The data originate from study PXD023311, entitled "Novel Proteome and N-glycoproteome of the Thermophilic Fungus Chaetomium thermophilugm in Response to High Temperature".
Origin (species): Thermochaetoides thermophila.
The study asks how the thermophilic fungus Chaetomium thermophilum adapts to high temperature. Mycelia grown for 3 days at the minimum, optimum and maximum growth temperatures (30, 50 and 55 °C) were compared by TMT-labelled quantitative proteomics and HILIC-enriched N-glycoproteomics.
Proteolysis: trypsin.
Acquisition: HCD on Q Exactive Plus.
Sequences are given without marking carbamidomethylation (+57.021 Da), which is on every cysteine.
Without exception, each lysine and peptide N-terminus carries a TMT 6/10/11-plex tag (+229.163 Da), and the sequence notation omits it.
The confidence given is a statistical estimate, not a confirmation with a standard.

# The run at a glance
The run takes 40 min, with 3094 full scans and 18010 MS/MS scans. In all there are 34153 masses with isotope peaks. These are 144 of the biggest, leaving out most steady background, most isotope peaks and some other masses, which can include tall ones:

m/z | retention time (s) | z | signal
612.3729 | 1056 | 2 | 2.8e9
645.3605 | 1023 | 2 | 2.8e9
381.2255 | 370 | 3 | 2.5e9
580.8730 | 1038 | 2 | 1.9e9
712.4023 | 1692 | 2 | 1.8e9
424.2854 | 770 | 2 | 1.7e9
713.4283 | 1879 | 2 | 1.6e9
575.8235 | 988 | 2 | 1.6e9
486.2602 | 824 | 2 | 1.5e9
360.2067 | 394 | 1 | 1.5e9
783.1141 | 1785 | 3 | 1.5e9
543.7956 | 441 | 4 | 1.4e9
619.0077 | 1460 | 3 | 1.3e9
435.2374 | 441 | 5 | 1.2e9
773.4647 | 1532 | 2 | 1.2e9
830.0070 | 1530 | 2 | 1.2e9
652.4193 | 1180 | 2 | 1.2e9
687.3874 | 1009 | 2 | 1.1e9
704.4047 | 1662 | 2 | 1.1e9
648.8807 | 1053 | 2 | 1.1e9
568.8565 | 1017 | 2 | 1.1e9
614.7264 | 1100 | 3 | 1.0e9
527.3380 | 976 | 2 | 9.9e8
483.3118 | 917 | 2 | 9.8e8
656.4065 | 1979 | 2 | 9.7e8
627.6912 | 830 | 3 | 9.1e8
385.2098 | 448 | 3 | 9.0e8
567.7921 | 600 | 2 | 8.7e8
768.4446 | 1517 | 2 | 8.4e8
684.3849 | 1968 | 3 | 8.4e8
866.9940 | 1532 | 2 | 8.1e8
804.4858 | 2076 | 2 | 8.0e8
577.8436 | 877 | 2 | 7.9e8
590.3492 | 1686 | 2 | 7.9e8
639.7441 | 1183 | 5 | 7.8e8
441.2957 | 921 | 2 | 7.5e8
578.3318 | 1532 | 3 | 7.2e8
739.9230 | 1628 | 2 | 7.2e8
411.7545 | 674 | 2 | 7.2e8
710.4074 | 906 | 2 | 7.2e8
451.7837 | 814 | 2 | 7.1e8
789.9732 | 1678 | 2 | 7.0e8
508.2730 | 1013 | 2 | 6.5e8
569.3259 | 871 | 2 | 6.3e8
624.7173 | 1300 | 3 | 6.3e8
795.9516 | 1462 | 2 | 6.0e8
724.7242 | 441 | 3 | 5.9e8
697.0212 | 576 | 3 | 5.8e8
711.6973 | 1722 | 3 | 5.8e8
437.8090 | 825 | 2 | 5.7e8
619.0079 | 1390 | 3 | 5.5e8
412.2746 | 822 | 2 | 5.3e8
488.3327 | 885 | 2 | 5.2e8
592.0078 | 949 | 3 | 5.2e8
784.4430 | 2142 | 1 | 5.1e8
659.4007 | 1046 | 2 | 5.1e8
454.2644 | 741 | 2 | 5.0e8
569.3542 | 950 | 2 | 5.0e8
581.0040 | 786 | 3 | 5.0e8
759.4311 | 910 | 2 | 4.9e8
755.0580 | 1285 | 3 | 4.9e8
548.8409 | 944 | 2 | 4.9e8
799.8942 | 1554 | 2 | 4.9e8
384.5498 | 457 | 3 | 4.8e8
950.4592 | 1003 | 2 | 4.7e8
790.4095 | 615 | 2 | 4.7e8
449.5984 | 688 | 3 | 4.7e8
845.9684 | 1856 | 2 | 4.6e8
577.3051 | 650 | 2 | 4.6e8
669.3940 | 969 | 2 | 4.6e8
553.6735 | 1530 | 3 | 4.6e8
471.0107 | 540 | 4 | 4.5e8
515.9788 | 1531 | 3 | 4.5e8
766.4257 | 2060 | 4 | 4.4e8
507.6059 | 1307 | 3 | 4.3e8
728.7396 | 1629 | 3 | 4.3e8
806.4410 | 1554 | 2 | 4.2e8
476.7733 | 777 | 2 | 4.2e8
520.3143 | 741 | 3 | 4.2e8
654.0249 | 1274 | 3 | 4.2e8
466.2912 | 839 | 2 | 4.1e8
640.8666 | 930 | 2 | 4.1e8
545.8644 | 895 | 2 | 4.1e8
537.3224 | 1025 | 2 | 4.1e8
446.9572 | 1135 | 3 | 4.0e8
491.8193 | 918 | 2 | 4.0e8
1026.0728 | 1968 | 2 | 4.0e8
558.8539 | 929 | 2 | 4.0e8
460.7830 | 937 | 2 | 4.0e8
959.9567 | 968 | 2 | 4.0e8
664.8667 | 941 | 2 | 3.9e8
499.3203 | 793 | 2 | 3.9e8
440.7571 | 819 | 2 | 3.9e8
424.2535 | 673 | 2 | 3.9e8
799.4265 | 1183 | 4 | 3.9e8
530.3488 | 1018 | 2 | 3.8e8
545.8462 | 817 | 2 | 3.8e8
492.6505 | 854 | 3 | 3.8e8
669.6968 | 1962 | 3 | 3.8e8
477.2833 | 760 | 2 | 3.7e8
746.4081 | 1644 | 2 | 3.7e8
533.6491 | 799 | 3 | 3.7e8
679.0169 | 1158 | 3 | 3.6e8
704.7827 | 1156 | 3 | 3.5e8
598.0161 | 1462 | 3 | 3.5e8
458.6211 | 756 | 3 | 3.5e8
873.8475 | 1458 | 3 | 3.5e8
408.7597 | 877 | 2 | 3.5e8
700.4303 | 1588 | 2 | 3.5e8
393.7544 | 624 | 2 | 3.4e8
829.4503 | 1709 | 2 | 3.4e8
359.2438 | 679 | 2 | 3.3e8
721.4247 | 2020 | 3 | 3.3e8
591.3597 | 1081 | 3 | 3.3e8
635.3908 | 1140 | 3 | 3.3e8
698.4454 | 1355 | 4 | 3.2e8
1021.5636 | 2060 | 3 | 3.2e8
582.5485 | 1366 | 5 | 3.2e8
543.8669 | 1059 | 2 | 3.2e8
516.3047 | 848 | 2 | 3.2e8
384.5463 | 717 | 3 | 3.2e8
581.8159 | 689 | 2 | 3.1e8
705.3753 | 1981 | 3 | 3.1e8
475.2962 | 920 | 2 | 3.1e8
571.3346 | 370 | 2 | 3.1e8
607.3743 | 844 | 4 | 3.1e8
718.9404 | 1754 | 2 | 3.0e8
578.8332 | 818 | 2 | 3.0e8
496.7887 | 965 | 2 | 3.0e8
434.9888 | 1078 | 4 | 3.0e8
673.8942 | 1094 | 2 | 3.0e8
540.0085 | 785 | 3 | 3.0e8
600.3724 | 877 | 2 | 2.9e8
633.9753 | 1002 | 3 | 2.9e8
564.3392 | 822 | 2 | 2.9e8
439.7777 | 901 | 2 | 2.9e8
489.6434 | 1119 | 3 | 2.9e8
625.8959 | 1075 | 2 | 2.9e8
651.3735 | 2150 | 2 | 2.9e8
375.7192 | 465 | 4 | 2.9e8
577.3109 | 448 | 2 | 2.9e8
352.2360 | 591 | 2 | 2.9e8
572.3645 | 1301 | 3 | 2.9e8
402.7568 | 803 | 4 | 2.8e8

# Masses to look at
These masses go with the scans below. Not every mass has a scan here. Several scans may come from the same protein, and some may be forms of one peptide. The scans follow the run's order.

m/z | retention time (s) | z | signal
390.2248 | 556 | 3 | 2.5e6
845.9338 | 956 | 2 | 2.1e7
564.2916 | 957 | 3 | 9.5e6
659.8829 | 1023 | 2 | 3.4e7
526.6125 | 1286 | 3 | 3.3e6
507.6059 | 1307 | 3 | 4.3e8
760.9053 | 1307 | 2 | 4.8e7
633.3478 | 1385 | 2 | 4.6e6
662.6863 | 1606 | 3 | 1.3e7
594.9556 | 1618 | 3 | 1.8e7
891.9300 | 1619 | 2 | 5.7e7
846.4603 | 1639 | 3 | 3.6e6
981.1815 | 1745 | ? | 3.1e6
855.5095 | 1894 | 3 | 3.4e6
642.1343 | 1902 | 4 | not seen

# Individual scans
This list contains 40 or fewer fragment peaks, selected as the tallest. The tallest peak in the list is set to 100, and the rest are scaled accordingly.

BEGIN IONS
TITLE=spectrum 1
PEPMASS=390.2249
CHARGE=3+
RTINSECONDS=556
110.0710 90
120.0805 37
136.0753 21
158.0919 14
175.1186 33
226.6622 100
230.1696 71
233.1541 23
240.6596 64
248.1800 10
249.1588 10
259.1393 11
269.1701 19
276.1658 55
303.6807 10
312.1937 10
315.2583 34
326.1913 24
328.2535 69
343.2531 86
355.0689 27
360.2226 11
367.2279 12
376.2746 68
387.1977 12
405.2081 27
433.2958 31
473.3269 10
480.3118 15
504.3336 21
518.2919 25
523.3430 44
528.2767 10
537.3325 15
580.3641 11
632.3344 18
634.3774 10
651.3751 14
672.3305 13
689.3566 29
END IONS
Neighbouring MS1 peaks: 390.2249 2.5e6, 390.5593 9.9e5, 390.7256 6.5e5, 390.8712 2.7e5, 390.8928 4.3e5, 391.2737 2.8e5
Assignment: LHGNLETR
How sure: firm, 99%
Protein: Putative exocyst complex component sec3 protein (CTHT_0043330, G0S8T7, Chaetomium thermophilum)
Peak annotations: 110.0710 -> H immonium, 158.0919 -> y1-NH3, 175.1186 -> y1, 230.1696 -> whole tag, 240.6596 -> b2(2+), 259.1393 -> y2-NH3, 269.1701 -> b3(2+), 276.1658 -> y2, 315.2583 -> a1, 326.1913 -> b4(2+), 343.2531 -> b1, 387.1977 -> y3-H2O, 405.2081 -> y3, 480.3118 -> b2, 518.2919 -> y4, 537.3325 -> b3, 632.3344 -> y5, 651.3751 -> b4, 672.3305 -> y6-NH3, 689.3566 -> y6

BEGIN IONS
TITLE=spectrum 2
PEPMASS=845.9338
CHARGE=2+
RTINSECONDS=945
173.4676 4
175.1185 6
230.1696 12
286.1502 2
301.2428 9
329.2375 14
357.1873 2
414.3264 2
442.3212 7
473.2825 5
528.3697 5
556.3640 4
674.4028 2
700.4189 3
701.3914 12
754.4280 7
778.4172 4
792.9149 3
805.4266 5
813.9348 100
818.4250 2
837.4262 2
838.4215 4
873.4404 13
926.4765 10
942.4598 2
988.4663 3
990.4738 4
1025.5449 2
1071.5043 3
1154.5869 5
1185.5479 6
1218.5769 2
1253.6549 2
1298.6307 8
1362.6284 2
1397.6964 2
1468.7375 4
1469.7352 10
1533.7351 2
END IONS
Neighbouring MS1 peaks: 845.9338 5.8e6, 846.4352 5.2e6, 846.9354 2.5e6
Assignment: VINM[Oxidation]DGDVEVAQR
How sure: firm, 99%
Protein: Putative chaperone binding protein (CTHT_0043630, G0S8W2, Chaetomium thermophilum)
Peak annotations: 175.1185 -> y1, 230.1696 -> whole tag, 286.1502 -> y2-NH3, 301.2428 -> a1, 329.2375 -> b1, 357.1873 -> y3-NH3, 414.3264 -> a2, 442.3212 -> b2, 473.2825 -> y4, 528.3697 -> a3, 556.3640 -> b3, 701.3914 -> y6, 754.4280 -> b5-CH4SO, 813.9348 -> p-CH4SO(2+), 818.4250 -> b5, 837.4262 -> p-NH3(2+), 873.4404 -> y8, 926.4765 -> b7-CH4SO, 988.4663 -> y9, 990.4738 -> b7, 1025.5449 -> b8-CH4SO, 1071.5043 -> y10-CH4SO, 1154.5869 -> b9-CH4SO, 1185.5479 -> y11-CH4SO, 1218.5769 -> b9, 1253.6549 -> b10-CH4SO, 1298.6307 -> y12-CH4SO, 1362.6284 -> y12

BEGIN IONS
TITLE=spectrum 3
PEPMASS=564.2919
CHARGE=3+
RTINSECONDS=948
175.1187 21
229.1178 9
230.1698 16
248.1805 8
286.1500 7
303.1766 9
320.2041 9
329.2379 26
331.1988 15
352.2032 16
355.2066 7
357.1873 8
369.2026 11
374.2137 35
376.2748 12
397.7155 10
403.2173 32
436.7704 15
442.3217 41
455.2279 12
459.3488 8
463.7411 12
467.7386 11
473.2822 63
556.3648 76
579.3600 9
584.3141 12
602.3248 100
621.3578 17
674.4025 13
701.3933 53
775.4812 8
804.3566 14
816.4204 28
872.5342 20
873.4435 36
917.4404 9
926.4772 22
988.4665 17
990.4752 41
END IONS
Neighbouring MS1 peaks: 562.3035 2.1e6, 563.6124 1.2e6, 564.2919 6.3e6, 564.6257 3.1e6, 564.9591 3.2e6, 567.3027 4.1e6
The same neutral mass as scan 2, in a different charge state and at about the same time. Recurring here: scan 2's b2, b3, b7, y1, y4, y6, y8 and y9.
Assignment: VINM[Oxidation]DGDVEVAQR
How sure: firm, 99%
Protein: Putative chaperone binding protein (CTHT_0043630, G0S8W2, Chaetomium thermophilum)
Peak annotations: 175.1187 -> y1, 229.1178 -> int(VE), 230.1698 -> whole tag, 286.1500 -> y2-NH3, 303.1766 -> y2, 329.2379 -> b1, 357.1873 -> y3-NH3, 374.2137 -> y3, 442.3217 -> b2, 473.2822 -> y4, 556.3648 -> b3, 584.3141 -> y5-H2O, 602.3248 -> y5, 701.3933 -> y6, 816.4204 -> y7, 873.4435 -> y8, 926.4772 -> b7-CH4SO, 988.4665 -> y9, 990.4752 -> b7

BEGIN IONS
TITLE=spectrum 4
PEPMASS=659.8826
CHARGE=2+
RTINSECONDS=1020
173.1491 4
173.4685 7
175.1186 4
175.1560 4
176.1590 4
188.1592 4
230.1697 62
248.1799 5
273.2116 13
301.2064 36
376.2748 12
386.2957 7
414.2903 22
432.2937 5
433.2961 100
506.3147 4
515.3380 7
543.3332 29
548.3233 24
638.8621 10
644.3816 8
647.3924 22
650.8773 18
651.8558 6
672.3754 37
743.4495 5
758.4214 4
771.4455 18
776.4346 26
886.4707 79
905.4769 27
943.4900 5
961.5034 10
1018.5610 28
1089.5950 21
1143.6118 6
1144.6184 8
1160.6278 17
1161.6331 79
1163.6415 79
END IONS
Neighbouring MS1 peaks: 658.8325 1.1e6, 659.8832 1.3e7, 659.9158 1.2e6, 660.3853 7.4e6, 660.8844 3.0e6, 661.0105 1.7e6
Assignment: ALEEVDGK
How sure: firm, 99%
Protein: coproporphyrinogen oxidase (CTHT_0005000, G0RY10, Chaetomium thermophilum)
Peak annotations: 230.1697 -> whole tag, 273.2116 -> a1, 301.2064 -> b1, 376.2748 -> y1, 386.2957 -> a2, 414.2903 -> b2, 433.2961 -> y2, 515.3380 -> a3, 543.3332 -> b3, 548.3233 -> y3, 644.3816 -> a4, 647.3924 -> y4, 650.8773 -> p-H2O(2+), 672.3754 -> b4, 743.4495 -> a5, 758.4214 -> y5-H2O, 771.4455 -> b5, 776.4346 -> y5, 886.4707 -> b6, 905.4769 -> y6, 943.4900 -> b7, 1018.5610 -> y7

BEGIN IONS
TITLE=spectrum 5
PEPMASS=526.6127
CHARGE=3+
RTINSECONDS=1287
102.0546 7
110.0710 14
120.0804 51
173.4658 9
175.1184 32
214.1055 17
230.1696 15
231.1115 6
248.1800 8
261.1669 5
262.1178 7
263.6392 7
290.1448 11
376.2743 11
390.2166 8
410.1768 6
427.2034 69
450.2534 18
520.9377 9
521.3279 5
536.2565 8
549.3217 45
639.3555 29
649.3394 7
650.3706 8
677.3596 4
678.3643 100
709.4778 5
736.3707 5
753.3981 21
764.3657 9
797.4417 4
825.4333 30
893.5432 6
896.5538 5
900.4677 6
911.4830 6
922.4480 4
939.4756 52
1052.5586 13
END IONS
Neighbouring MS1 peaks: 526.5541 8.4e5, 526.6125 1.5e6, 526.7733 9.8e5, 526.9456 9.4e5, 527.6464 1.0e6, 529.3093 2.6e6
Assignment: not identified

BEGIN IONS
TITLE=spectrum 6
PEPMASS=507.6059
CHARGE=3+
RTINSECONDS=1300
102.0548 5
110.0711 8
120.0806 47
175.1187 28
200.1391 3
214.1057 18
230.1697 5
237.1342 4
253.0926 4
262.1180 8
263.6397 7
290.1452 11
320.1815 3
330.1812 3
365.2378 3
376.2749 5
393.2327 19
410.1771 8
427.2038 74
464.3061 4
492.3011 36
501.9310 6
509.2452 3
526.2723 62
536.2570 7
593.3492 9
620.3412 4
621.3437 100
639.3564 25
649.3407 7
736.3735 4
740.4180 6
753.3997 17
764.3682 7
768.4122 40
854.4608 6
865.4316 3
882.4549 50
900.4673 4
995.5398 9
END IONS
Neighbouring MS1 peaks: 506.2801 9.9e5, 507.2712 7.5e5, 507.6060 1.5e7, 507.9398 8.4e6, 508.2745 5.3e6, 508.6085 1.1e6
Assignment: YVEFNLVHDR
How sure: firm, 99%
Protein: coproporphyrinogen oxidase (CTHT_0005000, G0RY10, Chaetomium thermophilum)
Peak annotations: 102.0548 -> E immonium, 110.0711 -> H immonium, 120.0806 -> F immonium, 175.1187 -> y1, 214.1057 -> y3(2+), 230.1697 -> whole tag, 237.1342 -> int(VH), 253.0926 -> int(HD), 262.1180 -> int(FN), 263.6397 -> y4(2+), 290.1452 -> y2, 320.1815 -> y5(2+), 365.2378 -> a1, 393.2327 -> b1, 410.1771 -> y3-NH3, 427.2038 -> y3, 464.3061 -> a2, 492.3011 -> b2, 501.9310 -> p-NH3(3+), 509.2452 -> y4-NH3, 526.2723 -> y4, 593.3492 -> a3, 621.3437 -> b3, 639.3564 -> y5, 736.3735 -> y6-NH3, 740.4180 -> a4, 753.3997 -> y6, 768.4122 -> b4, 854.4608 -> a5, 865.4316 -> b5-NH3, 882.4549 -> b5, 900.4673 -> y7, 995.5398 -> b6

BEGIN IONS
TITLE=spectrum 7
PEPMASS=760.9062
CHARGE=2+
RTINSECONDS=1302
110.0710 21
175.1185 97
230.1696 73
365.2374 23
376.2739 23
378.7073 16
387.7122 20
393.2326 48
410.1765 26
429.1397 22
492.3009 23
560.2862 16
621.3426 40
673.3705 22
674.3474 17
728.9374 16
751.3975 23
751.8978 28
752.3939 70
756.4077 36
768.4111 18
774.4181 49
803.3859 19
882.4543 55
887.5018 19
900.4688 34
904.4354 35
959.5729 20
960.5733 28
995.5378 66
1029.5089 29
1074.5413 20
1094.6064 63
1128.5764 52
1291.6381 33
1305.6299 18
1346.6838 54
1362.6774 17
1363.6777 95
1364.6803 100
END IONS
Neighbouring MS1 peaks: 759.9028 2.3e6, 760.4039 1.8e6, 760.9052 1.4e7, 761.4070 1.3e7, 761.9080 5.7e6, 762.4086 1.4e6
The same neutral mass as scan 6, at another charge and at about the same time. Recurring here: that scan's b1, b2, b3, b4, b5, b6, y1 and y7.
Assignment: YVEFNLVHDR
How sure: firm, 99%
Protein: coproporphyrinogen oxidase (CTHT_0005000, G0RY10, Chaetomium thermophilum)
Peak annotations: 110.0710 -> H immonium, 175.1185 -> y1, 230.1696 -> whole tag, 365.2374 -> a1, 393.2326 -> b1, 410.1765 -> y3-NH3, 492.3009 -> b2, 621.3426 -> b3, 751.8978 -> p-H2O(2+), 752.3939 -> p-NH3(2+), 768.4111 -> b4, 882.4543 -> b5, 900.4688 -> y7, 995.5378 -> b6, 1029.5089 -> y8, 1094.6064 -> b7, 1128.5764 -> y9, 1346.6838 -> b9

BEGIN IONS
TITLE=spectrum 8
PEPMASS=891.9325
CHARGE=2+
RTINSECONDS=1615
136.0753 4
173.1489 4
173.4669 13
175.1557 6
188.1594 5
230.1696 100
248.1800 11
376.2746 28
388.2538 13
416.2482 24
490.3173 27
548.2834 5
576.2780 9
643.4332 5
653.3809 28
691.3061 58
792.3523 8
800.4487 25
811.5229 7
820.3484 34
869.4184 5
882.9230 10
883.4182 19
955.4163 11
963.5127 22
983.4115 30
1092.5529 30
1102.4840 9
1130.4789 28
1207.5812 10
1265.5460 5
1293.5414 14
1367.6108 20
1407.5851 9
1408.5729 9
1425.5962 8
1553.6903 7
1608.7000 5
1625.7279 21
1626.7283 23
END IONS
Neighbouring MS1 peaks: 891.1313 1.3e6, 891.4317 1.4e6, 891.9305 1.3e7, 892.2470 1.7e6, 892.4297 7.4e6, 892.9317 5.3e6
Assignment: WCDEYFYNK
How sure: firm, 99%
Protein: coproporphyrinogen oxidase (CTHT_0005000, G0RY10, Chaetomium thermophilum)
Peak annotations: 136.0753 -> Y immonium, 230.1696 -> whole tag, 376.2746 -> y1, 388.2538 -> a1, 416.2482 -> b1, 490.3173 -> y2, 548.2834 -> a2, 576.2780 -> b2, 653.3809 -> y3, 691.3061 -> b3, 792.3523 -> a4, 800.4487 -> y4, 820.3484 -> b4, 882.9230 -> p-H2O(2+), 883.4182 -> p-NH3(2+), 955.4163 -> a5, 963.5127 -> y5, 983.4115 -> b5, 1092.5529 -> y6, 1102.4840 -> a6, 1130.4789 -> b6, 1207.5812 -> y7, 1265.5460 -> a7, 1293.5414 -> b7, 1367.6108 -> y8, 1407.5851 -> b8

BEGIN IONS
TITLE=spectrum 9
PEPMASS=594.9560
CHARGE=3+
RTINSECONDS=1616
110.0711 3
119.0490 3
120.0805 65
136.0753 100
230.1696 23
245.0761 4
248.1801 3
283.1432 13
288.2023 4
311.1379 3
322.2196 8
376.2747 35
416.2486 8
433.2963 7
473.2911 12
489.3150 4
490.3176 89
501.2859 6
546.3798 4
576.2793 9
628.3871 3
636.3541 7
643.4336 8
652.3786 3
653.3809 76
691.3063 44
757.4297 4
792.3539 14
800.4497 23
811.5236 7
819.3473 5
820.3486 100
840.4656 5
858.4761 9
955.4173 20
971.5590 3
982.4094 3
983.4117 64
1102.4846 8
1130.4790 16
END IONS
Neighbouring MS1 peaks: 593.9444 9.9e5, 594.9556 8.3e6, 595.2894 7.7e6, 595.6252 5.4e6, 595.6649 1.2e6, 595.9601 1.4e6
The same neutral mass as scan 8, at another charge and at about the same time. The peaks in common include scan 8's b3, b4, b5, b6, y1, y2, y3 and y4.
Assignment: WCDEYFYNK
How sure: firm, 99%
Protein: coproporphyrinogen oxidase (CTHT_0005000, G0RY10, Chaetomium thermophilum)
Peak annotations: 120.0805 -> F immonium, 136.0753 -> Y immonium, 230.1696 -> whole tag, 245.0761 -> int(DE), 283.1432 -> int(YF-CO), 311.1379 -> int(YF), 376.2747 -> y1, 416.2486 -> b1, 473.2911 -> y2-NH3, 490.3176 -> y2, 576.2793 -> b2, 636.3541 -> y3-NH3, 653.3809 -> y3, 691.3063 -> b3, 792.3539 -> a4, 800.4497 -> y4, 820.3486 -> b4, 955.4173 -> a5, 983.4117 -> b5, 1102.4846 -> a6, 1130.4790 -> b6

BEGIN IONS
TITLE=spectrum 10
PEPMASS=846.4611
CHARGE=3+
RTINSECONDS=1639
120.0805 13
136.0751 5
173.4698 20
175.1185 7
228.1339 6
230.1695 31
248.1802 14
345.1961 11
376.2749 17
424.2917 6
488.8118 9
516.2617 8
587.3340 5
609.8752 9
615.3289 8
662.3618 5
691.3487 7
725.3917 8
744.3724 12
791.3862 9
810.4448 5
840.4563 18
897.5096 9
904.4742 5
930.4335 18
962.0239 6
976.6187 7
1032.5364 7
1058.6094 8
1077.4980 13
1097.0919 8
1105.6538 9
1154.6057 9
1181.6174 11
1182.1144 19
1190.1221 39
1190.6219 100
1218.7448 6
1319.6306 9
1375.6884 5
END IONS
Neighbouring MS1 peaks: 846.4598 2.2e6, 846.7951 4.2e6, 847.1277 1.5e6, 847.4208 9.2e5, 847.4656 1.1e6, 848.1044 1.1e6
Assignment: DGNVEGEFLELEENKK
How sure: firm, 99%
Protein: Putative chaperone binding protein (CTHT_0043630, G0S8W2, Chaetomium thermophilum)
Peak annotations: 120.0805 -> F immonium, 230.1695 -> whole tag, 345.1961 -> b1, 376.2749 -> y1, 424.2917 -> y3(2+), 488.8118 -> y4(2+), 516.2617 -> b3, 587.3340 -> a4, 609.8752 -> y6(2+), 615.3289 -> b4, 744.3724 -> b5, 840.4563 -> p-H2O(3+), 897.5096 -> y11(2+), 930.4335 -> b7, 962.0239 -> y12(2+), 976.6187 -> y4, 1077.4980 -> b8, 1097.0919 -> y15(2+), 1105.6538 -> y5, 1218.7448 -> y6, 1319.6306 -> b10

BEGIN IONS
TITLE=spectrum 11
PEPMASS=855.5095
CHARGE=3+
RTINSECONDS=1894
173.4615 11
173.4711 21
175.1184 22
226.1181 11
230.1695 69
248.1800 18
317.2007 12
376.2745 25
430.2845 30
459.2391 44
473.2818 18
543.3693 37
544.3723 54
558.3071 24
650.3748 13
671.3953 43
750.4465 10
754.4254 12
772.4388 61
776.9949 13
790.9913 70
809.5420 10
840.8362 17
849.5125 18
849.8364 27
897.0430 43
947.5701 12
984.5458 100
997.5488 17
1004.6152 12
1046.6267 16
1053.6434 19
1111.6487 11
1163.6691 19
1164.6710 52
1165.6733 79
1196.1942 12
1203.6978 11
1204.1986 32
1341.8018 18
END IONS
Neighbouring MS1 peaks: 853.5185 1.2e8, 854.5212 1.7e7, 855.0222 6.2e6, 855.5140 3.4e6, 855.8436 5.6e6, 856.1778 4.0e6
Assignment: NDVLTPQLIKPAITEALNR
How sure: firm, 99%
Protein: Tyrosine--tRNA ligase (CTHT_0045260, G0S9B8, Chaetomium thermophilum)
Peak annotations: 175.1184 -> y1, 226.1181 -> int(PQ), 230.1695 -> whole tag, 459.2391 -> b2, 473.2818 -> y4, 558.3071 -> b3, 671.3953 -> b4, 754.4254 -> b5-H2O, 772.4388 -> b5, 790.9913 -> b10(2+), 809.5420 -> int(PQLIK), 849.5125 -> p-H2O(3+), 849.8364 -> p-NH3(3+), 897.0430 -> y14(2+), 947.5701 -> y15(2+), 984.5458 -> y9, 997.5488 -> b7, 1046.6267 -> b15(2+), 1053.6434 -> y17(2+), 1341.8018 -> y10

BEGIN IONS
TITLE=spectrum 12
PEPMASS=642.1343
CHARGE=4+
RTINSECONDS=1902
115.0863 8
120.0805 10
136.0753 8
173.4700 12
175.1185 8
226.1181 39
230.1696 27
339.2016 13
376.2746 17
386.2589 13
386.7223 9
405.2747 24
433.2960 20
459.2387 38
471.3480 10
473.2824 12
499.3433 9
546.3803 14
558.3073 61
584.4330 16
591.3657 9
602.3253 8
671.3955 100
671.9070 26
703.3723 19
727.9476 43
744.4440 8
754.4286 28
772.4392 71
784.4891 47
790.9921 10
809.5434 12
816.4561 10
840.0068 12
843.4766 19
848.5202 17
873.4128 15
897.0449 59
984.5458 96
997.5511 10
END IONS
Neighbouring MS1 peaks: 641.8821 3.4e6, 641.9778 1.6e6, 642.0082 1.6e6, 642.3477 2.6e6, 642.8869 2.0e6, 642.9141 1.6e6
Assignment: NDVLTPQLIKPAITEALNR at M+1
How sure: firm, 99%
Protein: Tyrosine--tRNA ligase (CTHT_0045260, G0S9B8, Chaetomium thermophilum)
Peak annotations: 175.1185 -> y1, 226.1181 -> int(PQ), 230.1696 -> whole tag, 339.2016 -> int(PQL), 459.2387 -> b2, 471.3480 -> int(IK), 473.2824 -> y4, 558.3073 -> b3, 584.4330 -> int(LIK), 602.3253 -> y5, 671.3955 -> b4, 703.3723 -> y6, 727.9476 -> y11(2+), 744.4440 -> a5, 754.4286 -> b5-H2O, 772.4392 -> b5, 784.4891 -> y12(2+), 790.9921 -> b10(2+), 809.5434 -> int(PQLIK), 816.4561 -> y7, 840.0068 -> y13-NH3(2+), 848.5202 -> y13(2+), 897.0449 -> y14(2+), 984.5458 -> y9, 997.5511 -> b7

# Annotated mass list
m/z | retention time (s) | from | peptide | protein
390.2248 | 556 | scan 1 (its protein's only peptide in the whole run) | LHGNLETR | Putative exocyst complex component sec3 protein (G0S8T7) (rests on one peptide)
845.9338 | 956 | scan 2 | VINM[Oxidation]DGDVEVAQR | Putative chaperone binding protein (G0S8W2)
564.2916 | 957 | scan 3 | VINM[Oxidation]DGDVEVAQR | Putative chaperone binding protein (G0S8W2)
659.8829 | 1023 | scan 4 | ALEEVDGK | coproporphyrinogen oxidase (G0RY10)
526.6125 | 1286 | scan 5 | unknown | -
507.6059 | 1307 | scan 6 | YVEFNLVHDR | coproporphyrinogen oxidase (G0RY10)
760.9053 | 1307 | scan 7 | YVEFNLVHDR | coproporphyrinogen oxidase (G0RY10)
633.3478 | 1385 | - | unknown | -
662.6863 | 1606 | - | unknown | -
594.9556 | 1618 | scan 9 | WCDEYFYNK | coproporphyrinogen oxidase (G0RY10)
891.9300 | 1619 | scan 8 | WCDEYFYNK | coproporphyrinogen oxidase (G0RY10)
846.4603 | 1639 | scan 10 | DGNVEGEFLELEENKK | Putative chaperone binding protein (G0S8W2)
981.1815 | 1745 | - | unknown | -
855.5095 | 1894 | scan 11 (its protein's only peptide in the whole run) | NDVLTPQLIKPAITEALNR | Tyrosine--tRNA ligase (G0S9B8) (rests on one peptide)
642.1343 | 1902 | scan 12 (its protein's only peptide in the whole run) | NDVLTPQLIKPAITEALNR at M+1 | Tyrosine--tRNA ligase (G0S9B8) (rests on one peptide)

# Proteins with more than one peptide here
- Scans 2, 3 and 10: 2 peptides of Putative chaperone binding protein (CTHT_0043630, G0S8W2, Chaetomium thermophilum). These scans cover residues 45-57 and 246-261 of its 654 residues.
- Scans 4, 6, 7, 8 and 9: 3 peptides of coproporphyrinogen oxidase (CTHT_0005000, G0RY10, Chaetomium thermophilum). These scans cover residues 42-49, 200-208 and 276-285 of its 337 residues.